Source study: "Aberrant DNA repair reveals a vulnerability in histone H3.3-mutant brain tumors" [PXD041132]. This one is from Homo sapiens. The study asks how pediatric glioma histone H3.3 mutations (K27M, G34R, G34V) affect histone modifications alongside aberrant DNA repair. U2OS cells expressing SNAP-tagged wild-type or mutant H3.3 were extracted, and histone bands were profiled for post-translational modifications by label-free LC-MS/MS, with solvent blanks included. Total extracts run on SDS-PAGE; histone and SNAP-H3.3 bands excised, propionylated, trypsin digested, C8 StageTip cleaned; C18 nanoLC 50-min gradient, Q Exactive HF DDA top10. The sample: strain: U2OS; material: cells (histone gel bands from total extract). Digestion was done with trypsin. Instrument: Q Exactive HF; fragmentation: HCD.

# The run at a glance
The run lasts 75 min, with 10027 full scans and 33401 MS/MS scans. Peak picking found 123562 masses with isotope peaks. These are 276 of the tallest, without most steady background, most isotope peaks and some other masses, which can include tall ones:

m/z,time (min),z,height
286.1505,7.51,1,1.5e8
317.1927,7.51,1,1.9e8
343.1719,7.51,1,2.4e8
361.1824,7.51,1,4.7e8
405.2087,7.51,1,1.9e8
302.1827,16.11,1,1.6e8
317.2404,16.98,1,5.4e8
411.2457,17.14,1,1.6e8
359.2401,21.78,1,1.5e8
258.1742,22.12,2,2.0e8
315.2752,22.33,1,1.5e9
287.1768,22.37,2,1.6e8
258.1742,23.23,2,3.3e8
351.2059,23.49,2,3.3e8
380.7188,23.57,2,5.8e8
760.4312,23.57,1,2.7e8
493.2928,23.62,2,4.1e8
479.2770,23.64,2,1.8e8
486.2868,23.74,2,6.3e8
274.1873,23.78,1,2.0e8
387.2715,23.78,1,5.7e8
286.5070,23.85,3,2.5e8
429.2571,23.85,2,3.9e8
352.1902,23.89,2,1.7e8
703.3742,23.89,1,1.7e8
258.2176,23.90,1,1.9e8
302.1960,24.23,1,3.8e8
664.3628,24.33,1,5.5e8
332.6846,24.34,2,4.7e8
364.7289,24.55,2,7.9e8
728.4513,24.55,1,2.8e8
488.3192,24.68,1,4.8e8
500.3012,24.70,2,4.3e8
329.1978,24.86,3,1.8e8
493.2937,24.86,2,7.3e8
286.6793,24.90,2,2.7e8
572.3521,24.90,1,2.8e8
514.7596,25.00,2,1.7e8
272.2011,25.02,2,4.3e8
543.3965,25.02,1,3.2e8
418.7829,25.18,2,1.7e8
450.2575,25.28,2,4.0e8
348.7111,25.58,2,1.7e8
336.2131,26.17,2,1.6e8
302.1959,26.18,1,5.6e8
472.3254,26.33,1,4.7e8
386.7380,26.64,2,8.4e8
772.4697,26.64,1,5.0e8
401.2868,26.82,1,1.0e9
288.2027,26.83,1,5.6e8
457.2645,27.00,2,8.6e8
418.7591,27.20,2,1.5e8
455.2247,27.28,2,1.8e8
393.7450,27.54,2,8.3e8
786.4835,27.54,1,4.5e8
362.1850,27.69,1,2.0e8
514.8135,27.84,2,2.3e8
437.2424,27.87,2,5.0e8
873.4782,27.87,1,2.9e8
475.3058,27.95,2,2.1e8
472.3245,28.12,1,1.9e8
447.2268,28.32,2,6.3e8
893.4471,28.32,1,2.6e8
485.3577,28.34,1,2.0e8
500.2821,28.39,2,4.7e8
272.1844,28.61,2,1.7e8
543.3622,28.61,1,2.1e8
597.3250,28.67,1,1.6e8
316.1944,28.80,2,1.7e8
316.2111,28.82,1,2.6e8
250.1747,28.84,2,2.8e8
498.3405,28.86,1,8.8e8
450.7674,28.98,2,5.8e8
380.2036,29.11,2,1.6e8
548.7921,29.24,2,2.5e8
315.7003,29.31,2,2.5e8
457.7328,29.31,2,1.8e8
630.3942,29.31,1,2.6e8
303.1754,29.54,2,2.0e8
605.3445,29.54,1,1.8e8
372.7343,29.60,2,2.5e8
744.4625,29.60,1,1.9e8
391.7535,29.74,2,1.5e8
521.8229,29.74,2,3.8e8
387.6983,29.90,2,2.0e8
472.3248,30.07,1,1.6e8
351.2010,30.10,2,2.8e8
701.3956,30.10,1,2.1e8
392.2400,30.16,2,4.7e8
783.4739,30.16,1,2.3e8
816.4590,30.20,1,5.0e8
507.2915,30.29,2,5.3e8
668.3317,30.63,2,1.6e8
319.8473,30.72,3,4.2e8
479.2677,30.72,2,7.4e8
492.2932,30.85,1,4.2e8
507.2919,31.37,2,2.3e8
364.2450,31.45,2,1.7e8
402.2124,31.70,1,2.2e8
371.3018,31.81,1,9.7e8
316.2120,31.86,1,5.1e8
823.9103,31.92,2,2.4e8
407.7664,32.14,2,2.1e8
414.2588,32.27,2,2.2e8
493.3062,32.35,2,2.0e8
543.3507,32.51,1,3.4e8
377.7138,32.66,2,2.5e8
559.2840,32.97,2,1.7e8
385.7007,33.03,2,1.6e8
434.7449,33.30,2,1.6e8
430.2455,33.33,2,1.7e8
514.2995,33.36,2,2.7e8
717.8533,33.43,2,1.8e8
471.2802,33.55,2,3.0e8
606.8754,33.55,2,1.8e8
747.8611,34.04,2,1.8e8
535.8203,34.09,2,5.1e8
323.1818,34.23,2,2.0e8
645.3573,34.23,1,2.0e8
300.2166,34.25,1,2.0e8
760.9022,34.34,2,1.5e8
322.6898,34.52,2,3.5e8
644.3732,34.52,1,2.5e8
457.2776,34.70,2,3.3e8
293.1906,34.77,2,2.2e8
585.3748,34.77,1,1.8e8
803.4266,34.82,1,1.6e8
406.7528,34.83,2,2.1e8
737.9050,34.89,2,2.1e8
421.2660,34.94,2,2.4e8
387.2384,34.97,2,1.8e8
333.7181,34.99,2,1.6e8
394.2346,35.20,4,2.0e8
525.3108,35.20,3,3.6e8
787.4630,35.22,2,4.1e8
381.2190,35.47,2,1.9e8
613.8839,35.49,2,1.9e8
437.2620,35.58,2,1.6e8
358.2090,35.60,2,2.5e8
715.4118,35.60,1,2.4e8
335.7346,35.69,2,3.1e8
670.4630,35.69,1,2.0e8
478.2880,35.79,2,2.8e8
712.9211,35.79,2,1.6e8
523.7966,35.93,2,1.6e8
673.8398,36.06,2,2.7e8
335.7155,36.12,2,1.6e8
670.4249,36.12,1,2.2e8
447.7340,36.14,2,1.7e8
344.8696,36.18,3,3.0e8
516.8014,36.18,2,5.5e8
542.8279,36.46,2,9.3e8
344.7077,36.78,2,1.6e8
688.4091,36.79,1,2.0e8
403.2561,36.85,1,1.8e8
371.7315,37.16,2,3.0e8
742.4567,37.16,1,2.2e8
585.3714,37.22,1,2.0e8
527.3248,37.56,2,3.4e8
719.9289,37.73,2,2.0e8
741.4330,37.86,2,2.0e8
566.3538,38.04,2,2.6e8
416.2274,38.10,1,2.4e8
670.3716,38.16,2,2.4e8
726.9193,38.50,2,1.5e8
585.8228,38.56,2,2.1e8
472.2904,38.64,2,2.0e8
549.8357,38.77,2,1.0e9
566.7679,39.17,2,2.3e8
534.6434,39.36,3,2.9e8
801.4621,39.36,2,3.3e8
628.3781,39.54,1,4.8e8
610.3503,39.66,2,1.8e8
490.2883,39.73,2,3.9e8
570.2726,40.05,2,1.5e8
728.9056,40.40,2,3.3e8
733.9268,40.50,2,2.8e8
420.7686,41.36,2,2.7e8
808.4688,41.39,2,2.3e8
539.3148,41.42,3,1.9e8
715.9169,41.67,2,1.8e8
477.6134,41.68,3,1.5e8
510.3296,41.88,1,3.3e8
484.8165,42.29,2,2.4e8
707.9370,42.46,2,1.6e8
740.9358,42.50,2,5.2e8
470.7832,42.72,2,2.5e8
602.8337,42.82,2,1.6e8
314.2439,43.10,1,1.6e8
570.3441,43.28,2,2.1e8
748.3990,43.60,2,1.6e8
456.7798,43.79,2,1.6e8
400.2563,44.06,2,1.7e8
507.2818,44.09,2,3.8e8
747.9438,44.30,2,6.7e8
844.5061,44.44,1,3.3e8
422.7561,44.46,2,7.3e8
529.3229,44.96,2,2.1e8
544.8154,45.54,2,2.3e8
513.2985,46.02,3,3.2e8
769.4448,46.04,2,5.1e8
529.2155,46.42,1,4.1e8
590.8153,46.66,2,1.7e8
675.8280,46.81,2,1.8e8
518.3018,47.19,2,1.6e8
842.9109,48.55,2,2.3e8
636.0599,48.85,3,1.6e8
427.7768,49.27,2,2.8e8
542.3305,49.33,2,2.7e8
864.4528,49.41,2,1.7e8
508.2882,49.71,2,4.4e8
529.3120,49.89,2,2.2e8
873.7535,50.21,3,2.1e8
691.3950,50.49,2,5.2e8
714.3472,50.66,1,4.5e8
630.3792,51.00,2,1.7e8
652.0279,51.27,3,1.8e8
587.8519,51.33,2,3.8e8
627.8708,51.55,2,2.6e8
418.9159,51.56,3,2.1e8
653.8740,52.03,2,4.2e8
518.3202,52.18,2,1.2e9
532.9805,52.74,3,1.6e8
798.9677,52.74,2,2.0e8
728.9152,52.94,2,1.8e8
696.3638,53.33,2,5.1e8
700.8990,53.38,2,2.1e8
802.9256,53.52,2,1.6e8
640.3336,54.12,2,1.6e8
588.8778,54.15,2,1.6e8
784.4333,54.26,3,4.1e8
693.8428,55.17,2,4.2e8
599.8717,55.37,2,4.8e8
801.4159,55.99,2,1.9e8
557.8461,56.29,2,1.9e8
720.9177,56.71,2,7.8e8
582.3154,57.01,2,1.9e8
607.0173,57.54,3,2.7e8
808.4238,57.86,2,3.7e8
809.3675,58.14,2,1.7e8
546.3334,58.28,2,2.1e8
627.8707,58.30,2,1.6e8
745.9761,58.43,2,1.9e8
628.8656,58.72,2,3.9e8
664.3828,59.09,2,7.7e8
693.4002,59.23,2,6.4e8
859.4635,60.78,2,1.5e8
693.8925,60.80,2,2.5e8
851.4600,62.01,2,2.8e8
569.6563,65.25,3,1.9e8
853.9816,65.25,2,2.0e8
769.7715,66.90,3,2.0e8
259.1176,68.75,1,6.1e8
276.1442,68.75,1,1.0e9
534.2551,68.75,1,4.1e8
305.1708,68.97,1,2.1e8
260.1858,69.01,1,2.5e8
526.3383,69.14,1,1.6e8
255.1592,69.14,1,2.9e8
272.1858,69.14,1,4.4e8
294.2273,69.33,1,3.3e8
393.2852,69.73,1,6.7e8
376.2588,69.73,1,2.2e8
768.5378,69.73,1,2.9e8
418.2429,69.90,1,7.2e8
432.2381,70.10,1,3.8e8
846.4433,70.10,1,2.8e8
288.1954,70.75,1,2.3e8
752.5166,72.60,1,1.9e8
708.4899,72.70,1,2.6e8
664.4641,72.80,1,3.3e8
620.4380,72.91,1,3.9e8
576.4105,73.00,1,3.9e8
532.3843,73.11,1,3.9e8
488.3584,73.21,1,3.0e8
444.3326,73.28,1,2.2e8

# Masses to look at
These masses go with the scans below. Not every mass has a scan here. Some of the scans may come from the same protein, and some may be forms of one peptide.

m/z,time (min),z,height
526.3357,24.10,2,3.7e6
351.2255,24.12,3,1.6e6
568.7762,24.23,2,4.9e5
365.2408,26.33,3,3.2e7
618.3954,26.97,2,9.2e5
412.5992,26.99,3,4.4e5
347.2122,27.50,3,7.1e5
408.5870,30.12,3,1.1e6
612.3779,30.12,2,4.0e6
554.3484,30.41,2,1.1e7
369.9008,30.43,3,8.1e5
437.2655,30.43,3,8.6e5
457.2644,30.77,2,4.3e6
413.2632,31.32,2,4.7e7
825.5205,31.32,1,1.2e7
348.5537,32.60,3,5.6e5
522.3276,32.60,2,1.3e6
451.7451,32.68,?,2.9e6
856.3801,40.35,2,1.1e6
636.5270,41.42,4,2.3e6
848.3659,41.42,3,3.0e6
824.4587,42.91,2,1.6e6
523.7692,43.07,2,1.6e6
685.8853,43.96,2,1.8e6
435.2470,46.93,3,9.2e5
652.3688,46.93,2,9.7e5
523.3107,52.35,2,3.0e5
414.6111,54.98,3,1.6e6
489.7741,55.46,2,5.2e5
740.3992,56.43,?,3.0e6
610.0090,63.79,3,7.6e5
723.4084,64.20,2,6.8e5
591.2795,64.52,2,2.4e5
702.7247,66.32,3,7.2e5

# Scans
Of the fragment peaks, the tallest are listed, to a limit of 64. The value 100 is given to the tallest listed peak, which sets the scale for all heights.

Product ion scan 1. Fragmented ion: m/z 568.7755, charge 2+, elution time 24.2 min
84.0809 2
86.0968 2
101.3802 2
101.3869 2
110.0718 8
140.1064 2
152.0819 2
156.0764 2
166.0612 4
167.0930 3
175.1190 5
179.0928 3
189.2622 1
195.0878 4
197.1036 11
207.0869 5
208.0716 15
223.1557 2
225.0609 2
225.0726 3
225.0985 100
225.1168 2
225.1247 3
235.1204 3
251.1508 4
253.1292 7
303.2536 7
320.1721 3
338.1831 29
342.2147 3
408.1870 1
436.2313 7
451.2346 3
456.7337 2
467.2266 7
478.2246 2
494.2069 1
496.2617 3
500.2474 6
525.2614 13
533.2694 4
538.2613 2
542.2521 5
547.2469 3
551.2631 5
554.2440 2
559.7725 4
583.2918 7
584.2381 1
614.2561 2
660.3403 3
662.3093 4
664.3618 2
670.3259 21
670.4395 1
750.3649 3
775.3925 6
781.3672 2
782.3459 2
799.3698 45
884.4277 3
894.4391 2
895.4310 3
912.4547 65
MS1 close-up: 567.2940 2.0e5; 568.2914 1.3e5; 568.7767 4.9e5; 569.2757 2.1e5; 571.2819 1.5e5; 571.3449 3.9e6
Top candidate: SHLESSSRPH (99%)
Fragment assignments: 86.0968 = immonium L/I; 110.0718 = immonium H; 156.0764 = y1; 197.1036 = a2; 207.0869 = b2-H2O; 223.1557 = int HL-CO; 225.0985 = b2; 235.1204 = y2-H2O; 251.1508 = int HL; 253.1292 = y2; 320.1721 = b3-H2O; 338.1831 = b3; 456.7337 = y8²⁺; 467.2266 = b4; 496.2617 = y4; 525.2614 = y9²⁺; 559.7725 = precursor-H2O²⁺; 583.2918 = y5; 670.3259 = y6; 781.3672 = y7-H2O; 782.3459 = y7-NH3; 799.3698 = y7; 884.4277 = b8; 894.4391 = y8-H2O; 895.4310 = y8-NH3; 912.4547 = y8

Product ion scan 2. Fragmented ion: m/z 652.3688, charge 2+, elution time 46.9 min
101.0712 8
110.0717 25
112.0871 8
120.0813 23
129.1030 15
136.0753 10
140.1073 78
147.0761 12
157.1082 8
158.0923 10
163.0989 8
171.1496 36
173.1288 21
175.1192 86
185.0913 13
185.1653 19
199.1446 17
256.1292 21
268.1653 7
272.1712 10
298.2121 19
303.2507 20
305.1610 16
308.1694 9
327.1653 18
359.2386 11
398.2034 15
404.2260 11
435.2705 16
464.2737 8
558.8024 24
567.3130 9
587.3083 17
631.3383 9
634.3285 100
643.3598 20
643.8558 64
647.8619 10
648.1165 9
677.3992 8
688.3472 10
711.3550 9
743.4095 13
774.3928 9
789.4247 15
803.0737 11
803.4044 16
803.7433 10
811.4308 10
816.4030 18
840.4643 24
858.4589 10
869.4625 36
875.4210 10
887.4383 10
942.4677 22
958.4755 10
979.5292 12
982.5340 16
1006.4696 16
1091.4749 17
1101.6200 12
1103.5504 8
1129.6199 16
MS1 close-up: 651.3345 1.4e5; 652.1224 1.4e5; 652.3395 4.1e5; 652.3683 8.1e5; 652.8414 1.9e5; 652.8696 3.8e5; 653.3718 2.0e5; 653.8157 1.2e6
Top candidate: IGHRYIEIFR (99%)
Fragment assignments: 110.0717 = immonium H; 112.0871 = immonium R-NH3; 120.0813 = immonium F; 136.0753 = immonium Y; 157.1082 = y1-H2O; 158.0923 = y1-NH3; 175.1192 = y1; 305.1610 = y2-NH3; 308.1694 = b3; 435.2705 = y3; 464.2737 = b4; 558.8024 = y8-NH3²⁺; 567.3130 = y8²⁺; 587.3083 = y9-NH3²⁺; 643.3598 = precursor-H2O²⁺; 643.8558 = precursor-NH3²⁺; 677.3992 = y5; 840.4643 = y6; 869.4625 = b7; 979.5292 = y7-NH3; 982.5340 = b8; 1101.6200 = a9; 1129.6199 = b9

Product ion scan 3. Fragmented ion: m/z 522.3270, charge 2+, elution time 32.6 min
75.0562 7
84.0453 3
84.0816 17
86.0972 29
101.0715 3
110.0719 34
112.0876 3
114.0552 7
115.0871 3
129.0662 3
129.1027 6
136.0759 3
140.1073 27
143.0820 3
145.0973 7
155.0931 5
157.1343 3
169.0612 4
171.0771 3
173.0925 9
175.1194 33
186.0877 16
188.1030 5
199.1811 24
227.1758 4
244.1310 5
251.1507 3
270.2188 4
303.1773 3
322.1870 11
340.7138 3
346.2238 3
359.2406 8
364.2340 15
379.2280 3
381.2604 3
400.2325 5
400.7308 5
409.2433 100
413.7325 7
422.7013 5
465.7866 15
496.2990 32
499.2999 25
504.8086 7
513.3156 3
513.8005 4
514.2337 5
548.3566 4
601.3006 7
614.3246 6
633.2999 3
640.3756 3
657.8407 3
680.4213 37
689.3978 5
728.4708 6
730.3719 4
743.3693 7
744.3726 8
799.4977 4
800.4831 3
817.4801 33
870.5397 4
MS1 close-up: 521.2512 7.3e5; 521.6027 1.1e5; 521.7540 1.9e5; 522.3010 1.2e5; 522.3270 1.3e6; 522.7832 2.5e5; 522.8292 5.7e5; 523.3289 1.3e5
Top candidate: LIHK[Propionyl]HK[Propionyl]R (90%)
Fragment assignments: 86.0972 = immonium L/I; 110.0719 = immonium H; 112.0876 = immonium R-NH3; 175.1194 = y1; 199.1811 = a2; 227.1758 = b2; 251.1507 = int IH; 322.1870 = int HK[Propionyl]; 340.7138 = y4²⁺; 346.2238 = b3-H2O; 359.2406 = y2; 364.2340 = b3; 400.7308 = y5-NH3²⁺; 409.2433 = y5²⁺; 465.7866 = y6²⁺; 496.2990 = y3; 548.3566 = b4; 680.4213 = y4; 817.4801 = y5

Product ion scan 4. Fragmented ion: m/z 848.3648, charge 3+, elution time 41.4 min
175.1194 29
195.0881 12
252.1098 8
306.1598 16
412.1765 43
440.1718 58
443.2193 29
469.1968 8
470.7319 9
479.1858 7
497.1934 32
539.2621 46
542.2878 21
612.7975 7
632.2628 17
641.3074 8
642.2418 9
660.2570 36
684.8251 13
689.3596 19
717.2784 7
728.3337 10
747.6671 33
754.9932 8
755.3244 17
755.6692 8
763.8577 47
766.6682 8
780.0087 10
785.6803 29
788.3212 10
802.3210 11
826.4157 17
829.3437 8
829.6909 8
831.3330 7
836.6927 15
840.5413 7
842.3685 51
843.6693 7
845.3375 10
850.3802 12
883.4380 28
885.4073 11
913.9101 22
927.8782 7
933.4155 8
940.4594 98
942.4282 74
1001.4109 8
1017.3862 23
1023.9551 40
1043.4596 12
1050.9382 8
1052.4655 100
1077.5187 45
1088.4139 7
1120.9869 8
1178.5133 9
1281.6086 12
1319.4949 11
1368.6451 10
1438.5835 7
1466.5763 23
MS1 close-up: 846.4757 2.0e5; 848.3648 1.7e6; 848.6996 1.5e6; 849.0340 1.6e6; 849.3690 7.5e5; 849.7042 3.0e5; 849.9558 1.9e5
Top candidate: GMGGHGYGGAGDASSGFHGGHFVHMR (99%)
Fragment assignments: 175.1194 = y1; 195.0881 = int GH; 252.1098 = int GGH; 306.1598 = y2; 412.1765 = a5; 440.1718 = b5; 443.2193 = y3; 469.1968 = a6; 470.7319 = y8²⁺; 479.1858 = b6-H2O; 497.1934 = b6; 539.2621 = y9²⁺; 542.2878 = y4; 612.7975 = y10²⁺; 632.2628 = a7; 641.3074 = y11²⁺; 642.2418 = b7-H2O; 660.2570 = b7; 684.8251 = y12²⁺; 689.3596 = y5; 717.2784 = b8; 728.3337 = y13²⁺; 763.8577 = y14²⁺; 766.6682 = y23³⁺; 785.6803 = y24³⁺; 802.3210 = b18²⁺; 826.4157 = y6; 842.3685 = precursor-H2O³⁺; 845.3375 = b10; 883.4380 = y7; 885.4073 = y17²⁺; 913.9101 = y18²⁺; 927.8782 = b21²⁺; 933.4155 = y19-H2O²⁺; 940.4594 = y8; 942.4282 = y19²⁺; 1001.4109 = b22²⁺; 1017.3862 = b12; 1023.9551 = y20²⁺; 1043.4596 = y21-H2O²⁺; 1050.9382 = b23²⁺; 1052.4655 = y21²⁺; 1077.5187 = y9; 1088.4139 = b13; 1120.9869 = y22²⁺; 1281.6086 = y11; 1368.6451 = y12; 1438.5835 = a17; 1466.5763 = b17

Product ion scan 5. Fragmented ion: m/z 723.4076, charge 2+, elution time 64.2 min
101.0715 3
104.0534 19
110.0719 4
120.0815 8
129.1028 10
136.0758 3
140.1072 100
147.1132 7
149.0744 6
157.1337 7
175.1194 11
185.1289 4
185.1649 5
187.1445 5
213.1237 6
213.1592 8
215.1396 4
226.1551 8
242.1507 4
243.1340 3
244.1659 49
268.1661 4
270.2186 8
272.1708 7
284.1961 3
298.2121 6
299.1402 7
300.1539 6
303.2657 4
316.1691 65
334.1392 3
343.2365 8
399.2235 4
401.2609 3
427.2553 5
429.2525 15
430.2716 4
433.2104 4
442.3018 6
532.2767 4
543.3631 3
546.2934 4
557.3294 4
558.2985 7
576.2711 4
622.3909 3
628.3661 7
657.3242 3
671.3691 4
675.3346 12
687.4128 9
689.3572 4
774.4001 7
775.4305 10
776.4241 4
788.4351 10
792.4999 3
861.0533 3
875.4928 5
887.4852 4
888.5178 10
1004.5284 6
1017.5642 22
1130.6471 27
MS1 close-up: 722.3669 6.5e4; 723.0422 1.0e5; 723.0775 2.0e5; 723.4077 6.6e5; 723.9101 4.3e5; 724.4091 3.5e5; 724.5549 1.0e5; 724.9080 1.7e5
Top candidate: MK[Propionyl]IELFADVVPK (90%)
Fragment assignments: 104.0534 = immonium M; 120.0815 = immonium F; 129.1028 = y1-H2O; 147.1132 = y1; 215.1396 = int IE-CO; 226.1551 = y2-H2O; 243.1340 = int IE; 244.1659 = y2; 270.2186 = int K[Propionyl]I-CO; 298.2121 = int K[Propionyl]I; 299.1402 = b2-NH3; 316.1691 = b2; 334.1392 = int FAD; 343.2365 = y3; 401.2609 = a3; 427.2553 = int K[Propionyl]IE; 429.2525 = b3; 433.2104 = int FADV; 442.3018 = y4; 557.3294 = y5; 558.2985 = b4; 628.3661 = y6; 775.4305 = y7; 888.5178 = y8; 1017.5642 = y9; 1130.6471 = y10

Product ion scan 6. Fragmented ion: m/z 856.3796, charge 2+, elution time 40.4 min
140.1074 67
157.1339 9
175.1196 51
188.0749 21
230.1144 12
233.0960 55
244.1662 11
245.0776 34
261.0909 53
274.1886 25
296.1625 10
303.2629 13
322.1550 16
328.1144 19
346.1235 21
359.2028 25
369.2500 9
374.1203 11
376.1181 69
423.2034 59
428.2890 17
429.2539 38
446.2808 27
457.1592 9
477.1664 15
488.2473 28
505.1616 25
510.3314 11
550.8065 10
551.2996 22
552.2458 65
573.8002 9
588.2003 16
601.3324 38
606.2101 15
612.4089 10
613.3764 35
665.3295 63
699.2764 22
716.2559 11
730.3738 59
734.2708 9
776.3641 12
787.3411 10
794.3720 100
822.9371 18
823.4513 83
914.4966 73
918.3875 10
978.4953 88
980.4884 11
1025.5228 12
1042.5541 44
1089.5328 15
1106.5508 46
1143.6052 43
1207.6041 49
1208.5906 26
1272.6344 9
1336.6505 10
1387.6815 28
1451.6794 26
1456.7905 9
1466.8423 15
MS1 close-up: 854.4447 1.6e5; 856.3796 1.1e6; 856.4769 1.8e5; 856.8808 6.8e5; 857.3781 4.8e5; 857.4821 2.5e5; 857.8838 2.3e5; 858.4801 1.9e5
Top candidate: MEDETQK[Propionyl]ELETM[Oxidation]R (90%)
Fragment assignments: 175.1196 = y1; 230.1144 = int TQ; 233.0960 = a2; 245.0776 = int ED; 261.0909 = b2; 322.1550 = y2; 328.1144 = int DET-H2O; 346.1235 = int DET; 359.2028 = y3-CH4SO; 374.1203 = int EDE; 376.1181 = b3; 423.2034 = y3; 477.1664 = a4; 488.2473 = y4-CH4SO; 505.1616 = b4; 552.2458 = y4; 588.2003 = b5-H2O; 601.3324 = y5-CH4SO; 606.2101 = b5; 665.3295 = y5; 716.2559 = b6-H2O; 730.3738 = y6-CH4SO; 734.2708 = b6; 776.3641 = y6-H2O; 794.3720 = y6; 914.4966 = y7-CH4SO; 918.3875 = b7; 978.4953 = y7; 1042.5541 = y8-CH4SO; 1089.5328 = y8-NH3; 1106.5508 = y8; 1143.6052 = y9-CH4SO; 1207.6041 = y9; 1336.6505 = y10; 1387.6815 = y11-CH4SO; 1451.6794 = y11

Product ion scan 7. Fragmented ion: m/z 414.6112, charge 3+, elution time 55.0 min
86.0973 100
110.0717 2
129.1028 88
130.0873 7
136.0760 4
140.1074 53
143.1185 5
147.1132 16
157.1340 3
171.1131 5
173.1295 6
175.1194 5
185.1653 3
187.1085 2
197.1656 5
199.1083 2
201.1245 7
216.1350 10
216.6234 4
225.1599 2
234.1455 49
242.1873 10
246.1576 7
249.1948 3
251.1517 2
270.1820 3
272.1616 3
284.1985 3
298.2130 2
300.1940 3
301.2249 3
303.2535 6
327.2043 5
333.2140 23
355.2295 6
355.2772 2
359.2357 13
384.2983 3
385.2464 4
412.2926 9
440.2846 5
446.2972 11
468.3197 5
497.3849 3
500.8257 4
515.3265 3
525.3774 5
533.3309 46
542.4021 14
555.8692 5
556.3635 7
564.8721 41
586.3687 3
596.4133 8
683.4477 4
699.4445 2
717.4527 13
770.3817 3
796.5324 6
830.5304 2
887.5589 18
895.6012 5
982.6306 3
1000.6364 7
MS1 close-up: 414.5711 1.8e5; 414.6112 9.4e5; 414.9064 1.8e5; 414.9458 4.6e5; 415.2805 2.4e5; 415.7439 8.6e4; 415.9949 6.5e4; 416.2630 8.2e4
Top candidate: IKLGLK[Propionyl]SLVSK (45%); IKLGIK[Propionyl]SLVSK (45%)
The sequence fits with Ile and with Leu.
Fragment assignments under the best match: 86.0973 = immonium L/I; 129.1028 = y1-H2O; 130.0873 = y1-NH3; 143.1185 = int LG-CO; 147.1132 = y1; 171.1131 = int LG; 173.1295 = int SL-CO; 187.1085 = int VS; 201.1245 = int SL; 216.1350 = y2-H2O; 225.1599 = b2-NH3; 234.1455 = y2; 242.1873 = b2; 272.1616 = int K[Propionyl]S; 284.1985 = int LGL; 298.2130 = int LK[Propionyl]; 300.1940 = int SLV; 333.2140 = y3; 384.2983 = a4; 385.2464 = int LK[Propionyl]S; 412.2926 = b4; 446.2972 = y4; 468.3197 = int LGLK[Propionyl]; 497.3849 = a5; 500.8257 = y9²⁺; 525.3774 = b5; 533.3309 = y5; 555.8692 = y10-H2O²⁺; 556.3635 = y10-NH3²⁺; 564.8721 = y10²⁺; 699.4445 = y6-H2O; 717.4527 = y6; 796.5324 = b7; 830.5304 = y7; 887.5589 = y8; 982.6306 = y9-H2O; 1000.6364 = y9

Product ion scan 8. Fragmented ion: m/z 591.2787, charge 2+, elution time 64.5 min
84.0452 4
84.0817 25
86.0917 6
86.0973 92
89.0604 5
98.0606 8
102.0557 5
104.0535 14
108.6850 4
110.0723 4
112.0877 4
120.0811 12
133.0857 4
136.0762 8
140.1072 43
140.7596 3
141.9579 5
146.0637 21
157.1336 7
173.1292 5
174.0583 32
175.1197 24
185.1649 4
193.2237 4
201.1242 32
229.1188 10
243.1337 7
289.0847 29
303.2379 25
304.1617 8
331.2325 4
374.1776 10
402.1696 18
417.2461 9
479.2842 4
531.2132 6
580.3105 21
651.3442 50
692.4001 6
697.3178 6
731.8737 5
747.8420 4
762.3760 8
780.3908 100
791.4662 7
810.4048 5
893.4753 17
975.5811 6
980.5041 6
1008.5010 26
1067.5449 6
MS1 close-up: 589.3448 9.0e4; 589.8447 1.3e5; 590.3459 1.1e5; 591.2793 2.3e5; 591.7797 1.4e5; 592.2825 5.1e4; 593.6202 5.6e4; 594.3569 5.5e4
Top candidate: [Acetyl]-MDIEAYLER (99%)
Fragment assignments: 84.0452 = immonium E-H2O; 86.0973 = immonium L/I; 102.0557 = immonium E; 104.0535 = immonium M; 112.0877 = immonium R-NH3; 136.0762 = immonium Y; 146.0637 = a1; 174.0583 = b1; 175.1197 = y1; 201.1242 = int DI-CO; 229.1188 = int DI; 243.1337 = int IE; 289.0847 = b2; 304.1617 = y2; 374.1776 = a3; 402.1696 = b3; 417.2461 = y3; 531.2132 = b4; 580.3105 = y4; 651.3442 = y5; 762.3760 = y6-H2O; 780.3908 = y6; 893.4753 = y7; 1008.5010 = y8

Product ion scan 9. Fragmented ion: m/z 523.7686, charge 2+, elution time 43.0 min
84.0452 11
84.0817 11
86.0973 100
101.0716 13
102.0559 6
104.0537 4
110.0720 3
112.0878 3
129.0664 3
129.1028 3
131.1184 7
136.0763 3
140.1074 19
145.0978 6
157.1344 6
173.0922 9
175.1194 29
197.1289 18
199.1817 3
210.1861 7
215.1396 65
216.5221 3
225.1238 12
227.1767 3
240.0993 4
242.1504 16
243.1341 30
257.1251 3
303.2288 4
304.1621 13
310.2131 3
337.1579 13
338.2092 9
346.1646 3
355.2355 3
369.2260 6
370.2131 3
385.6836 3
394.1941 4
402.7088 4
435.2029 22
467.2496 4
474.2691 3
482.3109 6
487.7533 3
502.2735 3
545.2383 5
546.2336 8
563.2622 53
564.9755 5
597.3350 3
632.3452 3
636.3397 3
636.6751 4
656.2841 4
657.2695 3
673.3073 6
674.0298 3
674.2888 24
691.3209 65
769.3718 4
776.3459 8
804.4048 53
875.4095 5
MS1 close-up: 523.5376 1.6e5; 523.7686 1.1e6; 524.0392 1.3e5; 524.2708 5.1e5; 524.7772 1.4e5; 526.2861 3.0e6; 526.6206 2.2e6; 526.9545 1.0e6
Top candidate: ELLQQMER (99%)
Fragment assignments: 84.0452 = immonium E-H2O; 86.0973 = immonium L/I; 101.0716 = immonium Q; 102.0559 = a1; 104.0537 = immonium M; 112.0878 = immonium R-NH3; 175.1194 = y1; 199.1817 = int LL-CO; 215.1396 = a2; 225.1238 = b2-H2O; 227.1767 = int LL; 242.1504 = int LQ; 243.1341 = b2; 257.1251 = int QQ; 304.1621 = y2; 337.1579 = y5-H2O²⁺; 338.2092 = b3-H2O; 346.1646 = y5²⁺; 355.2355 = int LLQ; 394.1941 = y6-NH3²⁺; 402.7088 = y6²⁺; 435.2029 = y3; 467.2496 = b4-NH3; 546.2336 = y4-NH3; 563.2622 = y4; 673.3073 = y5-H2O; 674.2888 = y5-NH3; 691.3209 = y5; 804.4048 = y6

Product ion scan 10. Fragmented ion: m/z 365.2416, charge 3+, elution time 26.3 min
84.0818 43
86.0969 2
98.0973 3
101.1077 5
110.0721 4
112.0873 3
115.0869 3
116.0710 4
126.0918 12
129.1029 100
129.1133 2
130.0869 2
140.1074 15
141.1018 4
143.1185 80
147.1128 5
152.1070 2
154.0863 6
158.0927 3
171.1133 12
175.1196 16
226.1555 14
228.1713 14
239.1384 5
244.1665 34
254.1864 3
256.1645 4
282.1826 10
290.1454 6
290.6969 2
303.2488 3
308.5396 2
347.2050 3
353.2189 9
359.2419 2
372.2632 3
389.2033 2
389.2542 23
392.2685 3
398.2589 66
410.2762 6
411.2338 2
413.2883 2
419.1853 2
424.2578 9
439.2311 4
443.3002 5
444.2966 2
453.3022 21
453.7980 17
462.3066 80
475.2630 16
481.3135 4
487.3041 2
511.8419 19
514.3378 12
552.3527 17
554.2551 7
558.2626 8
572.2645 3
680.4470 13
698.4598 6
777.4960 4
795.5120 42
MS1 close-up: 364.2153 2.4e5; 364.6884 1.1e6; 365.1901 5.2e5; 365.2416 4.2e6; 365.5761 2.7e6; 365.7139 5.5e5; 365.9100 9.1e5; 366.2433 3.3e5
Top candidate: AVKPK[Propionyl]AAKPK (90%)
Fragment assignments: 84.0818 = immonium K-NH3; 101.1077 = immonium K; 129.1029 = y1-H2O; 130.0869 = y1-NH3; 141.1018 = b3-H2O²⁺; 143.1185 = a2; 147.1128 = y1; 171.1133 = b2; 226.1555 = y2-H2O; 228.1713 = int VK; 244.1665 = y2; 256.1645 = int K[Propionyl]A; 282.1826 = b3-NH3; 290.6969 = b5²⁺; 308.5396 = y8³⁺; 353.2189 = b7-NH3²⁺; 359.2419 = precursor-H2O³⁺; 372.2632 = y3; 398.2589 = y7²⁺; 410.2762 = int KPK[Propionyl]; 424.2578 = int PK[Propionyl]AA; 443.3002 = y4; 453.7980 = y8-NH3²⁺; 462.3066 = y8²⁺; 481.3135 = int KPK[Propionyl]A; 511.8419 = y9²⁺; 514.3378 = y5; 552.3527 = int PK[Propionyl]AAK; 698.4598 = y6; 795.5120 = y7

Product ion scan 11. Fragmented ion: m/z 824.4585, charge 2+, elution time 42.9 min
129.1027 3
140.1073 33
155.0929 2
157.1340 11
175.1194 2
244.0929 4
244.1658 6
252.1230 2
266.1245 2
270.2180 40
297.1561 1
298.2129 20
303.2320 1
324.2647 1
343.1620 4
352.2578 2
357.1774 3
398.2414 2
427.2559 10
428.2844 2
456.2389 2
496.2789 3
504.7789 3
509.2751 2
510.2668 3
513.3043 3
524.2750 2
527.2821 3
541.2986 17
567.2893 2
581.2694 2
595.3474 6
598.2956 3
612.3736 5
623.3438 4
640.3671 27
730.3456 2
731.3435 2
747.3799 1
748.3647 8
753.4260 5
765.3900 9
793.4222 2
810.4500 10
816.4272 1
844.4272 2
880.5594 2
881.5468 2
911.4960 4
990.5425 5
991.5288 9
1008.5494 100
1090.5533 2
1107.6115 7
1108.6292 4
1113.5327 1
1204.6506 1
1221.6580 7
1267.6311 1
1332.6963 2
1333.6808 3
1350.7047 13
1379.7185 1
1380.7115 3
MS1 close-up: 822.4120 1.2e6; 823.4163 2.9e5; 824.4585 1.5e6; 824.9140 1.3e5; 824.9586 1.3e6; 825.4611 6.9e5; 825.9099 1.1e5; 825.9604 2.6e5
Top candidate: K[Propionyl]IENVPTGPNNK[Propionyl]PK (90%)
Fragment assignments: 129.1027 = y1-H2O; 157.1340 = a1; 244.0929 = int EN; 244.1658 = y2; 270.2180 = a2; 298.2129 = b2; 343.1620 = int ENV; 357.1774 = int IEN; 427.2559 = b3; 428.2844 = y3; 504.7789 = y9²⁺; 510.2668 = int PNNK[Propionyl]; 513.3043 = a4; 524.2750 = b4-NH3; 541.2986 = b4; 581.2694 = int PTGPNN; 612.3736 = a5; 623.3438 = b5-NH3; 640.3671 = b5; 753.4260 = y6; 793.4222 = y7-NH3; 810.4500 = y7; 911.4960 = y8; 990.5425 = y9-H2O; 991.5288 = y9-NH3; 1008.5494 = y9; 1107.6115 = y10; 1221.6580 = y11; 1332.6963 = y12-H2O; 1333.6808 = y12-NH3; 1350.7047 = y12

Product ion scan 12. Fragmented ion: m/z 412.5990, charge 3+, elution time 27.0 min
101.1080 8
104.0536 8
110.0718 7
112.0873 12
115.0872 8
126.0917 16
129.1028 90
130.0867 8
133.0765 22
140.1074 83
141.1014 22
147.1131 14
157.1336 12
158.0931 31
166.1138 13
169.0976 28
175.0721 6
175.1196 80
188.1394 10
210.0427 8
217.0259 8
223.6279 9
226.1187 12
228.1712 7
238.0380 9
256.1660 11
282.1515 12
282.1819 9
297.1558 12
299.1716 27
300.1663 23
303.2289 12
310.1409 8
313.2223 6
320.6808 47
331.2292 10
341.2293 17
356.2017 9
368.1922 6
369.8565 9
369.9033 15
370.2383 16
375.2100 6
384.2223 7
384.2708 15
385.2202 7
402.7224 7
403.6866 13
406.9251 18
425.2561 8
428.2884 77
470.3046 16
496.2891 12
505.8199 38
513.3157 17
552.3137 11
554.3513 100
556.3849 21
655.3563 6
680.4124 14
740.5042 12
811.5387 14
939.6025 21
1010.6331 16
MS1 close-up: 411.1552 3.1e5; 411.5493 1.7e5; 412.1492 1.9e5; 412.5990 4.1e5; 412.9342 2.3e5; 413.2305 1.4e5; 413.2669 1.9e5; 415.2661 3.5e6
Top candidate: KPAGAAK[Propionyl]KPK[Propionyl]K (90%)
Fragment assignments: 101.1080 = a1; 129.1028 = y1-H2O; 130.0867 = y1-NH3; 147.1131 = y1; 169.0976 = b4-NH3²⁺; 226.1187 = int PAG; 297.1558 = int PAGA; 313.2223 = y2-H2O; 331.2292 = y2; 368.1922 = int PAGAA; 369.9033 = y10³⁺; 370.2383 = y10³⁺ M+1; 384.2223 = int GAAK[Propionyl]; 406.9251 = precursor-NH3³⁺; 425.2561 = b5; 428.2884 = y3; 470.3046 = y8²⁺; 496.2891 = b6; 505.8199 = y9²⁺; 552.3137 = int PAGAAK[Propionyl]; 554.3513 = y10²⁺; 556.3849 = y4; 680.4124 = b7; 740.5042 = y5; 811.5387 = y6; 939.6025 = y8; 1010.6331 = y9

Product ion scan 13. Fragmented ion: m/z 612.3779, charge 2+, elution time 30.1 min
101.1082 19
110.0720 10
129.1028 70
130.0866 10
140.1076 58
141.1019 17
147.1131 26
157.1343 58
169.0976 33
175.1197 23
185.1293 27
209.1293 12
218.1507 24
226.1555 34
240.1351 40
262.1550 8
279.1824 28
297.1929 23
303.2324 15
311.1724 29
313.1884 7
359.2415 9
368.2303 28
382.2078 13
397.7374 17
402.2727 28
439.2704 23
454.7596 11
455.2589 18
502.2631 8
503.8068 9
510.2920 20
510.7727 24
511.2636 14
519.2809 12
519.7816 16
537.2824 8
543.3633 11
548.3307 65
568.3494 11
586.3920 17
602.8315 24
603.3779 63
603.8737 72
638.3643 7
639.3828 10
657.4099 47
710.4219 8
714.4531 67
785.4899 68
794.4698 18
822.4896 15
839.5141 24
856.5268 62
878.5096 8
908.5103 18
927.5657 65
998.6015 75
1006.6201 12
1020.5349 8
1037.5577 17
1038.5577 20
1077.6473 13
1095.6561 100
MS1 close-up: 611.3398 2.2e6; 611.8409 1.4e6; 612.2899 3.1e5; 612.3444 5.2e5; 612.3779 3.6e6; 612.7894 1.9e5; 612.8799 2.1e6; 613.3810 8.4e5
Top candidate: KPAAAAGAK[Propionyl]K[Propionyl]AK (90%)
Fragment assignments: 101.1082 = a1; 129.1028 = y1-H2O; 130.0866 = y1-NH3; 141.1019 = int PA-CO; 147.1131 = y1; 169.0976 = int PA; 209.1293 = b2-NH3; 218.1507 = y2; 226.1555 = b2; 240.1351 = int PAA; 279.1824 = b3-H2O; 297.1929 = b3; 311.1724 = b8-NH3²⁺; 313.1884 = int GAK[Propionyl]; 368.2303 = b4; 382.2078 = int PAAAA; 402.2727 = y3; 439.2704 = b5; 503.8068 = b10²⁺; 548.3307 = y11²⁺; 586.3920 = y4; 603.3779 = precursor-H2O²⁺; 638.3643 = b8; 714.4531 = y6; 785.4899 = y7; 822.4896 = b9; 856.5268 = y8; 927.5657 = y9; 998.6015 = y10; 1077.6473 = b11; 1095.6561 = y11

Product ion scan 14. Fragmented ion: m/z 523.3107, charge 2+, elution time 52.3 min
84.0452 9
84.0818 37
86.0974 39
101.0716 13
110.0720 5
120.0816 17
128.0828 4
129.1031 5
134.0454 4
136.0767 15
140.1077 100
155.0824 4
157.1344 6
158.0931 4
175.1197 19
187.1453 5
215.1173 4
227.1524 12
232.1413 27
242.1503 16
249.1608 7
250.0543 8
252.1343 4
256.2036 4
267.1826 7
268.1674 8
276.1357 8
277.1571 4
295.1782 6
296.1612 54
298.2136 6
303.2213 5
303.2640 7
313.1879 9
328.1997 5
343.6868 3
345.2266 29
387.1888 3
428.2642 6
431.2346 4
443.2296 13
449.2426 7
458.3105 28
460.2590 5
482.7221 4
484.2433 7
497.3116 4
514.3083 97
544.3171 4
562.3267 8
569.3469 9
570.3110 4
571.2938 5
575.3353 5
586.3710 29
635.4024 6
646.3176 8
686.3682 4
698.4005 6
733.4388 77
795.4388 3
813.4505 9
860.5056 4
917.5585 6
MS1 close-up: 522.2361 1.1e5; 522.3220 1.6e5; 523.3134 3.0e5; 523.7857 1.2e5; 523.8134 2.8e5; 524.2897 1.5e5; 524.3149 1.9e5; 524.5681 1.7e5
Top candidate: QK[Propionyl]FQILGR (90%)
Fragment assignments: 84.0452 = immonium Q-NH3; 86.0974 = immonium L/I; 101.0716 = a1; 120.0816 = immonium F; 158.0931 = y1-NH3; 175.1197 = y1; 215.1173 = y2-NH3; 232.1413 = y2; 242.1503 = int QI; 276.1357 = int FQ; 295.1782 = b2-H2O; 296.1612 = b2-NH3; 313.1879 = b2; 328.1997 = y3-NH3; 345.2266 = y3; 443.2296 = b3-NH3; 458.3105 = y4; 460.2590 = b3; 514.3083 = precursor-H2O²⁺; 569.3469 = y5-NH3; 570.3110 = b4-H2O; 571.2938 = b4-NH3; 586.3710 = y5; 733.4388 = y6; 917.5585 = y7

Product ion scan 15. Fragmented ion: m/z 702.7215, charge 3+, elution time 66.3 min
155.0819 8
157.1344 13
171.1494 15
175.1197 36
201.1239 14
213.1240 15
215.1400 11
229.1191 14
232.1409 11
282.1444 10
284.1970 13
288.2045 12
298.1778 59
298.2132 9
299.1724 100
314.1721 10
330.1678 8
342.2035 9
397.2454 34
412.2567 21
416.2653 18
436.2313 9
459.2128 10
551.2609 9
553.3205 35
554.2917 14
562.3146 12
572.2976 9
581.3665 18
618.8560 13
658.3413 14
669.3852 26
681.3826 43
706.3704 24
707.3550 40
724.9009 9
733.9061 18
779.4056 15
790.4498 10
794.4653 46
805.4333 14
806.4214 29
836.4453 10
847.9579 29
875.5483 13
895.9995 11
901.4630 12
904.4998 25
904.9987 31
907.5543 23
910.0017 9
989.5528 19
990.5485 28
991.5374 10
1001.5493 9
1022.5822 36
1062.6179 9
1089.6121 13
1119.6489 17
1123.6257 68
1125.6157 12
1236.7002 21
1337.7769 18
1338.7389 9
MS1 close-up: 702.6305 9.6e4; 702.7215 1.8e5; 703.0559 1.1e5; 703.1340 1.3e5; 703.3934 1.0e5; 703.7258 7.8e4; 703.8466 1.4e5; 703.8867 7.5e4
Top candidate: NK[Propionyl]LDLETLTDILQHQIR (90%)
Fragment assignments: 175.1197 = y1; 201.1239 = int LD-CO; 215.1400 = int TL; 229.1191 = int LD; 282.1444 = b2-NH3; 288.2045 = y2; 298.2132 = int K[Propionyl]L; 299.1724 = b2; 330.1678 = int LTD; 342.2035 = int LDL; 412.2567 = b3; 416.2653 = y3; 459.2128 = int DLET; 553.3205 = y4; 562.3146 = y9²⁺; 618.8560 = y10²⁺; 669.3852 = y11²⁺; 681.3826 = y5; 724.9009 = y12-H2O²⁺; 733.9061 = y12²⁺; 790.4498 = y13²⁺; 794.4653 = y6; 847.9579 = y14²⁺; 895.9995 = y15-NH3²⁺; 901.4630 = b15-NH3²⁺; 904.4998 = y15²⁺; 904.9987 = y15²⁺ M+1; 907.5543 = y7; 1022.5822 = y8; 1123.6257 = y9; 1236.7002 = y10; 1337.7769 = y11

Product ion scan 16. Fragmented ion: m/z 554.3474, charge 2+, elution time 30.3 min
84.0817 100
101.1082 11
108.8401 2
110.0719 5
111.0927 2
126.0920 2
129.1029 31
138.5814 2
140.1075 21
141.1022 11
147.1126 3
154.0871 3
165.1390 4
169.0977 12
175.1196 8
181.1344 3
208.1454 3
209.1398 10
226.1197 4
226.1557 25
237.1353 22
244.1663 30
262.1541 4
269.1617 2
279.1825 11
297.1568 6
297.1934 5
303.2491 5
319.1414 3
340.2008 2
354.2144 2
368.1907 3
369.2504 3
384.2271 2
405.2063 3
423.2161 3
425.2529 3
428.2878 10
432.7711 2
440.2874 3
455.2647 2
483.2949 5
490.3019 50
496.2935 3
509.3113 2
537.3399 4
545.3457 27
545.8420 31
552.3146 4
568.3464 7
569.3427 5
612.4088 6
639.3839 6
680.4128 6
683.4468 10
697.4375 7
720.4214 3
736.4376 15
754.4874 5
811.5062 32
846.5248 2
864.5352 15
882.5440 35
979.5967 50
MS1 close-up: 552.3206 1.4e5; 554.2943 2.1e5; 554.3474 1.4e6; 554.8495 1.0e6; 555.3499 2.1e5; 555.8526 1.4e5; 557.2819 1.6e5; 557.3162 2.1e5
Relative to scan 12, the neutral mass is about 128.09 Da lighter. Shared peaks include scan 12's b5, b6, b7 and y1. Shifted by that mass: that scan's y4 to 428.2878 (y3 here), y5 to 612.4088 (y4 here), y6 to 683.4468 (y5 here), y8 to 811.5062 (y7 here), y9 to 882.5440 (y8 here).
Top candidate: KPAGAAK[Propionyl]K[Propionyl]PK (90%)
Fragment assignments: 84.0817 = immonium K-NH3; 101.1082 = a1; 129.1029 = y1-H2O; 141.1022 = int PA-CO; 147.1126 = y1; 169.0977 = int PA; 208.1454 = b2-H2O; 226.1197 = int PAG; 226.1557 = b2; 244.1663 = y2; 279.1825 = b3-H2O; 297.1568 = int PAGA; 297.1934 = b3; 354.2144 = b4; 369.2504 = int K[Propionyl]K[Propionyl]; 384.2271 = int GAAK[Propionyl]; 425.2529 = b5; 428.2878 = y3; 432.7711 = b8²⁺; 440.2874 = int AK[Propionyl]K[Propionyl]; 490.3019 = y9²⁺; 496.2935 = b6; 537.3399 = int AK[Propionyl]K[Propionyl]P; 545.3457 = precursor-H2O²⁺; 545.8420 = precursor-NH3²⁺; 552.3146 = int PAGAAK[Propionyl]; 612.4088 = y4; 680.4128 = b7; 683.4468 = y5; 754.4874 = y6; 811.5062 = y7; 846.5248 = b8-H2O; 864.5352 = b8; 882.5440 = y8; 979.5967 = y9

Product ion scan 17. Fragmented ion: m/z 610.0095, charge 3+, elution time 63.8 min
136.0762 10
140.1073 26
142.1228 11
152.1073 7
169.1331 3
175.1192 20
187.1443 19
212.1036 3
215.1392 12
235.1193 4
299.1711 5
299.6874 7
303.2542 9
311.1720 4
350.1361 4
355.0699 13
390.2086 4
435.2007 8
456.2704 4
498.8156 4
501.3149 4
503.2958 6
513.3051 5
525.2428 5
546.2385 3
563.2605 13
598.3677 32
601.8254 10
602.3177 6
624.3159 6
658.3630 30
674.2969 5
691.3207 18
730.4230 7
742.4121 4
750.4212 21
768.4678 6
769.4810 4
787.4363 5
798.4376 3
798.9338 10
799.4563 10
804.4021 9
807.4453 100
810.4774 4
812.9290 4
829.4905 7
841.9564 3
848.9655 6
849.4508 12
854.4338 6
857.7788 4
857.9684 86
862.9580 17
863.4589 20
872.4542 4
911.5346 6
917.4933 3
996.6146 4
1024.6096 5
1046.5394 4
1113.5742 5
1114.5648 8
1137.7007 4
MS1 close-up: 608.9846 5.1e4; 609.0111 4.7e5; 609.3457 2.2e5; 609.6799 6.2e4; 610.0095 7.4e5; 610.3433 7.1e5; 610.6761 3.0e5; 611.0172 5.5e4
Against scan 9, this peptide measures about 781.48 Da heavier. The peaks in common include scan 9's y1, y3, y4, y5 and y6. Moved by the same mass: that scan's b2 to 1024.6096 (b8 here).
Top candidate: LTNK[Propionyl]IRELLQQMER (90%)
Fragment assignments: 175.1192 = y1; 187.1443 = a2; 215.1392 = b2; 299.1711 = int NK[Propionyl]; 311.1720 = b3-H2O; 435.2007 = y3; 456.2704 = b7²⁺; 513.3051 = b4; 546.2385 = y4-NH3; 563.2605 = y4; 601.8254 = y9²⁺; 658.3630 = y10²⁺; 674.2969 = y5-NH3; 691.3207 = y5; 750.4212 = y11²⁺; 798.4376 = y12-H2O²⁺; 798.9338 = y12-NH3²⁺; 804.4021 = y6; 807.4453 = y12²⁺; 848.9655 = y13-H2O²⁺; 849.4508 = y13-NH3²⁺; 857.9684 = y13²⁺; 911.5346 = b7; 917.4933 = y7; 1024.6096 = b8; 1046.5394 = y8; 1137.7007 = b9

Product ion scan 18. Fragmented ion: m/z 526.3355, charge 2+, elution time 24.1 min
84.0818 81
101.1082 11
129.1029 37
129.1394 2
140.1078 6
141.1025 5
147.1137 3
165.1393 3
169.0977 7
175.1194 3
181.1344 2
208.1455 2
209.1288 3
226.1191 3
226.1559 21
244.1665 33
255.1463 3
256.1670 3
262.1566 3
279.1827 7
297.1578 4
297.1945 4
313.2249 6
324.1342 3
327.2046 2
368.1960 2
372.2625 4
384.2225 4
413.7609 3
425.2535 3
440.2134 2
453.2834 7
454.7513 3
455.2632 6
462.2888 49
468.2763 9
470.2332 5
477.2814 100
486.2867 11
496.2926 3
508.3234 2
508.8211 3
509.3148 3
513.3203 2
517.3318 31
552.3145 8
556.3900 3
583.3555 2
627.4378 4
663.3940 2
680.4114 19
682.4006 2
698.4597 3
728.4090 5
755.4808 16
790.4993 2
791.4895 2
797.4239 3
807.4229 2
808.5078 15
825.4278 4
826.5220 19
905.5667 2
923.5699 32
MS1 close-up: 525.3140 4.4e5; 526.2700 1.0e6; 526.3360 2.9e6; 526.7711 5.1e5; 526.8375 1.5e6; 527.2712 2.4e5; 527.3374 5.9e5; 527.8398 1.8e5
Relative to scan 16, the neutral mass is about 56.02 Da lighter. The peaks in common include that scan's b2, b3, b5, b6, b7, y1 and y2. Shifted by that mass: that scan's b8 to 808.5078, y3 to 372.2625, y4 to 556.3900, y6 to 698.4597, y7 to 755.4808.
Top candidate: KPAGAAK[Propionyl]KPK (90%)
Fragment assignments: 84.0818 = immonium K-NH3; 101.1082 = a1; 129.1029 = y1-H2O; 141.1025 = int PA-CO; 147.1137 = y1; 169.0977 = int PA; 208.1455 = b2-H2O; 209.1288 = b2-NH3; 226.1191 = int PAG; 226.1559 = b2; 244.1665 = y2; 256.1670 = int AK[Propionyl]; 279.1827 = b3-H2O; 297.1578 = int PAGA; 297.1945 = b3; 313.2249 = int K[Propionyl]K; 327.2046 = int AAK[Propionyl]; 368.1960 = int PAGAA; 372.2625 = y3; 413.7609 = y8²⁺; 425.2535 = b5; 453.2834 = b9²⁺; 462.2888 = y9²⁺; 496.2926 = b6; 517.3318 = precursor-H2O²⁺; 552.3145 = int PAGAAK[Propionyl]; 556.3900 = y4; 663.3940 = b7-NH3; 680.4114 = b7; 698.4597 = y6; 755.4808 = y7; 790.4993 = b8-H2O; 791.4895 = b8-NH3; 808.5078 = b8; 826.5220 = y8; 905.5667 = b9; 923.5699 = y9

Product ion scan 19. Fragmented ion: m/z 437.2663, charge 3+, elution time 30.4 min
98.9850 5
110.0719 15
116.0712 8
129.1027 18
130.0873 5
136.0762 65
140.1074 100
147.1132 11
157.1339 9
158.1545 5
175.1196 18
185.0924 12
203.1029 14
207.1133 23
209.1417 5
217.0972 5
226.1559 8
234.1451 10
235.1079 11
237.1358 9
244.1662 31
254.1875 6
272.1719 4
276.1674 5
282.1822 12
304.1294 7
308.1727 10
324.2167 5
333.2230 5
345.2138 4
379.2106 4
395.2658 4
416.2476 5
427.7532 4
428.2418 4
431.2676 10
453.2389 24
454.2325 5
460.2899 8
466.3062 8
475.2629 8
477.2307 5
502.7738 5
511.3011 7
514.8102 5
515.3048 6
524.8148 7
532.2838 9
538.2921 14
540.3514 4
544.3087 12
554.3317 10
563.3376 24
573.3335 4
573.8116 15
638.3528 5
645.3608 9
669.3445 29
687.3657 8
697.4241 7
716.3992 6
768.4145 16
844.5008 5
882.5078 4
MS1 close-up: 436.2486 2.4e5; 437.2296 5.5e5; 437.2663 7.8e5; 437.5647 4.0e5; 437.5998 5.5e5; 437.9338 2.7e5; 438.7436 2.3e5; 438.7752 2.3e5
Top candidate: K[Propionyl]PK[Propionyl]KATGAATPK (75%); K[Propionyl]PKK[Propionyl]ATGAATPK (5%); [Propionyl]-KPK[Propionyl]KATGAATPK (5%)
Too few site-determining ions to place the modification firmly.
Fragment assignments under the best match: 129.1027 = y1-H2O; 130.0873 = y1-NH3; 147.1132 = y1; 157.1339 = a1; 226.1559 = y2-H2O; 244.1662 = y2; 254.1875 = a2; 282.1822 = b2; 324.2167 = b5-H2O²⁺; 333.2230 = b5²⁺; 345.2138 = y3; 416.2476 = y4; 431.2676 = precursor-H2O³⁺; 466.3062 = b3; 514.8102 = y10²⁺; 524.8148 = b10-H2O²⁺; 544.3087 = y6; 554.3317 = y11-H2O²⁺; 563.3376 = y11²⁺; 573.3335 = b11-H2O²⁺; 645.3608 = y7; 716.3992 = y8; 844.5008 = y9

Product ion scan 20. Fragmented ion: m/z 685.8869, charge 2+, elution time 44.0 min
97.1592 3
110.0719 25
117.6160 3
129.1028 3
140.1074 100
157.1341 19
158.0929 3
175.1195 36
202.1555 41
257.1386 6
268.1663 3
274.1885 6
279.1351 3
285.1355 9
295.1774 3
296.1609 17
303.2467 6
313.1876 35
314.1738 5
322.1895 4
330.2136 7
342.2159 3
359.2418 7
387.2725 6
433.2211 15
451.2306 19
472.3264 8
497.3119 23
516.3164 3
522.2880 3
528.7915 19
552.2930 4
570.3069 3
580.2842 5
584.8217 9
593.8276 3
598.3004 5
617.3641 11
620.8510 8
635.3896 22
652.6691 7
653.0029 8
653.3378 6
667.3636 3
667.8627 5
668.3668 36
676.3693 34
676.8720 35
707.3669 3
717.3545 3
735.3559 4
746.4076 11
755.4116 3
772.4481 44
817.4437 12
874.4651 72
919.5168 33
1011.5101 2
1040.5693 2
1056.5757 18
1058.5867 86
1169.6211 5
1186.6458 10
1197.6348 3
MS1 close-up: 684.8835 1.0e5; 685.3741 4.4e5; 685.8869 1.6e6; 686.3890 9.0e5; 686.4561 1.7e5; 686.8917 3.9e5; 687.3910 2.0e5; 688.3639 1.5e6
Top candidate: K[Propionyl]QK[Propionyl]GAETELVR (85%); something else (15%)
Fragment assignments: 157.1341 = a1; 158.0929 = y1-NH3; 175.1195 = y1; 274.1885 = y2; 295.1774 = b2-H2O; 296.1609 = b2-NH3; 313.1876 = b2; 387.2725 = y3; 497.3119 = b3; 516.3164 = y4; 584.8217 = y10-H2O²⁺; 593.8276 = y10²⁺; 617.3641 = y5; 746.4076 = y6; 817.4437 = y7; 874.4651 = y8; 1040.5693 = y9-H2O; 1058.5867 = y9; 1169.6211 = y10-NH3; 1186.6458 = y10

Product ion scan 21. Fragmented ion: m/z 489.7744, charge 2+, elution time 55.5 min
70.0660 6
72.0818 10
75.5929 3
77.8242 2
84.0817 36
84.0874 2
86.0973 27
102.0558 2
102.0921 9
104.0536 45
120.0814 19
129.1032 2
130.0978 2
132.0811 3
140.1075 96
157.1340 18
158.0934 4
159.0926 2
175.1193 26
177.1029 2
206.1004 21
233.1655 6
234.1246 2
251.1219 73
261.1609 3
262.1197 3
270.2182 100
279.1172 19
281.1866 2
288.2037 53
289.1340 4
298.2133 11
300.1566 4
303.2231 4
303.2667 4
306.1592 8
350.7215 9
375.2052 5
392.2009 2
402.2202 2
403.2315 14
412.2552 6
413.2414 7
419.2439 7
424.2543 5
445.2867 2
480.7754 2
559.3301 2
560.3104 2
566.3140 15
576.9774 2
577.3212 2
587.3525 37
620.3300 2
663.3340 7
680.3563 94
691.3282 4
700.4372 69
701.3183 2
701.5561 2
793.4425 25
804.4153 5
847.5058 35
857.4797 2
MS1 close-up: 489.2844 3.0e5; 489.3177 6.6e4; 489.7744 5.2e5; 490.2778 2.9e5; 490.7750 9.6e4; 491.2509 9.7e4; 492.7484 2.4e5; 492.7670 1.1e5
Top candidate: MFLK[Propionyl]DLR (90%)
Fragment assignments: 86.0973 = immonium L/I; 104.0536 = immonium M; 120.0814 = immonium F; 158.0934 = y1-NH3; 175.1193 = y1; 233.1655 = int FL-CO; 251.1219 = a2; 261.1609 = int FL; 270.2182 = int LK[Propionyl]-CO; 279.1172 = b2; 288.2037 = y2; 298.2133 = int LK[Propionyl]; 300.1566 = int K[Propionyl]D; 350.7215 = y5²⁺; 392.2009 = b3; 403.2315 = y3; 413.2414 = int LK[Propionyl]D; 424.2543 = y6²⁺; 480.7754 = precursor-H2O²⁺; 560.3104 = int FLK[Propionyl]D; 587.3525 = y4; 700.4372 = y5; 847.5058 = y6

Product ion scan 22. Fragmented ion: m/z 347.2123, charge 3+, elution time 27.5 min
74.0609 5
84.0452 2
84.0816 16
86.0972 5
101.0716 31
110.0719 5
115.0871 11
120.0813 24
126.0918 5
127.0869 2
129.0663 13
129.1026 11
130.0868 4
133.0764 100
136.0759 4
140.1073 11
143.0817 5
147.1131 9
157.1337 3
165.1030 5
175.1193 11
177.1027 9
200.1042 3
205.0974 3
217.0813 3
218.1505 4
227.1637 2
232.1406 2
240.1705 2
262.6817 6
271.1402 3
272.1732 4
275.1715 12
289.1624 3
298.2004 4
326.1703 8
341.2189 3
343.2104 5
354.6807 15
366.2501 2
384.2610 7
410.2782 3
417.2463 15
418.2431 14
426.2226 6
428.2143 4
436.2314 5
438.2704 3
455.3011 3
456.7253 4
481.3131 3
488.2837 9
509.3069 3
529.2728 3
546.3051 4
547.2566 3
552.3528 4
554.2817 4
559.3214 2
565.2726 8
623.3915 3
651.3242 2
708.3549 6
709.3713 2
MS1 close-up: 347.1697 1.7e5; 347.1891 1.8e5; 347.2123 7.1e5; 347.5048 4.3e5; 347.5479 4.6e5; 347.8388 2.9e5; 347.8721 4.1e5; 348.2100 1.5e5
Top candidate: AKK[Propionyl]PAAAAGAK (70%); AK[Propionyl]KPAAAAGAK (20%)
Too few site-determining ions to place the modification firmly.
Fragment assignments under the best match: 74.0609 = y1²⁺; 84.0816 = immonium K-NH3; 129.1026 = y1-H2O; 130.0868 = y1-NH3; 147.1131 = y1; 218.1505 = y2; 275.1715 = y3; 366.2501 = b3-H2O; 384.2610 = b3; 417.2463 = y5; 481.3131 = b4; 488.2837 = y6; 552.3528 = b5; 559.3214 = y7; 623.3915 = b6

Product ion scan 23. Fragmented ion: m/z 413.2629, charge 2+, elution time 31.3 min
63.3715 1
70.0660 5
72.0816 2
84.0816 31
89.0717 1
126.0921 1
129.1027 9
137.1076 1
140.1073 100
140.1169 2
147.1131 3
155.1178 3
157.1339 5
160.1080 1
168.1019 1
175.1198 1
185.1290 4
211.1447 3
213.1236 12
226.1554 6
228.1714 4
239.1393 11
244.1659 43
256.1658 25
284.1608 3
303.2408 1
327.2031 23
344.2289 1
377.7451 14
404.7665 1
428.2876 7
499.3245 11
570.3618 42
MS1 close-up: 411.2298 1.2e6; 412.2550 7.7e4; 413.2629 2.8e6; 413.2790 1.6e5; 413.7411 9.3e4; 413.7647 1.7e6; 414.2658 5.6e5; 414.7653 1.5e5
Top candidate: AK[Propionyl]AAK[Propionyl]PK (90%)
Fragment assignments: 70.0660 = immonium P; 84.0816 = immonium K-NH3; 129.1027 = y1-H2O; 147.1131 = y1; 226.1554 = y2-H2O; 228.1714 = a2; 239.1393 = b2-NH3; 244.1659 = y2; 256.1658 = b2; 327.2031 = b3; 377.7451 = y6²⁺; 428.2876 = y3; 499.3245 = y4; 570.3618 = y5

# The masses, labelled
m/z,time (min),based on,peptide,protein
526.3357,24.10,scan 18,KPAGAAK[Propionyl]KPK,H1-4 (or a close relative)
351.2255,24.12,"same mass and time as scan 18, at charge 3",KPAGAAK[Propionyl]KPK,H1-4 (or a close relative)
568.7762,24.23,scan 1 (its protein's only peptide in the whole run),SHLESSSRPH,UCK1 (rests on one peptide)
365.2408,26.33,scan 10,AVKPK[Propionyl]AAKPK,H1-4 (or a close relative)
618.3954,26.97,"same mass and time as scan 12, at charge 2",KPAGAAK[Propionyl]KPK[Propionyl]K,H1-4 (or a close relative)
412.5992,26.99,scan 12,KPAGAAK[Propionyl]KPK[Propionyl]K,H1-4 (or a close relative)
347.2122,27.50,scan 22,AKK[Propionyl]PAAAAGAK (site uncertain),H1-4
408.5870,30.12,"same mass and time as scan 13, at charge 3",KPAAAAGAK[Propionyl]K[Propionyl]AK,H1-4
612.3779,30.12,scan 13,KPAAAAGAK[Propionyl]K[Propionyl]AK,H1-4
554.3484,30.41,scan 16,KPAGAAK[Propionyl]K[Propionyl]PK,H1-4 (or a close relative)
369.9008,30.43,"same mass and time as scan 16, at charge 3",KPAGAAK[Propionyl]K[Propionyl]PK,H1-4 (or a close relative)
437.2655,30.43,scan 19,K[Propionyl]PK[Propionyl]KATGAATPK (site uncertain),H1-4
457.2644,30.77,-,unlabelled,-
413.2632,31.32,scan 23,AK[Propionyl]AAK[Propionyl]PK,H1-4
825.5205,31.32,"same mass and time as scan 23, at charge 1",AK[Propionyl]AAK[Propionyl]PK,H1-4
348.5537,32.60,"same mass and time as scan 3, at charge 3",LIHK[Propionyl]HK[Propionyl]R,NOP14
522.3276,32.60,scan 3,LIHK[Propionyl]HK[Propionyl]R,NOP14
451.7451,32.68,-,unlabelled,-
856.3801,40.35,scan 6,MEDETQK[Propionyl]ELETM[Oxidation]R,PITPNB
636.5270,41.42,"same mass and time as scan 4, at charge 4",GMGGHGYGGAGDASSGFHGGHFVHMR,HNRNPH3
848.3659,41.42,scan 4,GMGGHGYGGAGDASSGFHGGHFVHMR,HNRNPH3
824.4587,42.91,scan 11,K[Propionyl]IENVPTGPNNK[Propionyl]PK,PPIH
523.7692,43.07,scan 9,ELLQQMER,LANCL1
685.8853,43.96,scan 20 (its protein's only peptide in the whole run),K[Propionyl]QK[Propionyl]GAETELVR,NOP2 (rests on one peptide)
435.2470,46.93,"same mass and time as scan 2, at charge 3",IGHRYIEIFR,HNRNPH3
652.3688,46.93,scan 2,IGHRYIEIFR,HNRNPH3
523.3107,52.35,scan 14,QK[Propionyl]FQILGR,NOP14
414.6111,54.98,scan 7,IKLGLK[Propionyl]SLVSK (I or L uncertain),H1-4 (or a close relative)
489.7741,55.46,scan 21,MFLK[Propionyl]DLR,ZC3HAV1L
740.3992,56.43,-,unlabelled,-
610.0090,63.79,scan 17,LTNK[Propionyl]IRELLQQMER,LANCL1
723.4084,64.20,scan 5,MK[Propionyl]IELFADVVPK,PPIH
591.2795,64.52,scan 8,[Acetyl]-MDIEAYLER,NAT1
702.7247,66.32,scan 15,NK[Propionyl]LDLETLTDILQHQIR,NAT1

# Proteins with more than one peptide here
- Scans 2 and 4: 2 peptides of Heterogeneous nuclear ribonucleoprotein H3 (HNRNPH3, P31942). These scans cover residues 81-90 and 175-200 of its 346 residues.
- Scans 3 and 14: 2 peptides of Nucleolar protein 14 (NOP14, P78316). These scans cover residues 39-46 and 792-798 of its 857 residues.
- Scans 5 and 11: 2 peptides of Peptidyl-prolyl cis-trans isomerase H (PPIH, O43447). These scans cover residues 27-38 and 153-166 of its 177 residues.
- Scans 7, 10, 12, 13, 16, 18, 19, 22 and 23: 8 peptides of Histone H1.4 (H1-4, P10412). These scans cover residues 80-90, 130-148, 158-171, 176-182 and 193-202 of its 219 residues. 4 of the peptides could also come from a close relative.
- Scans 8 and 15: 2 peptides of Arylamine N-acetyltransferase 1 (NAT1, P18440). These scans cover residues 1-9 and 17-33 of its 290 residues.
- Scans 9 and 17: 2 peptides of Glutathione S-transferase LANCL1 (LANCL1, O43813). These scans cover residues 36-49 of its 399 residues.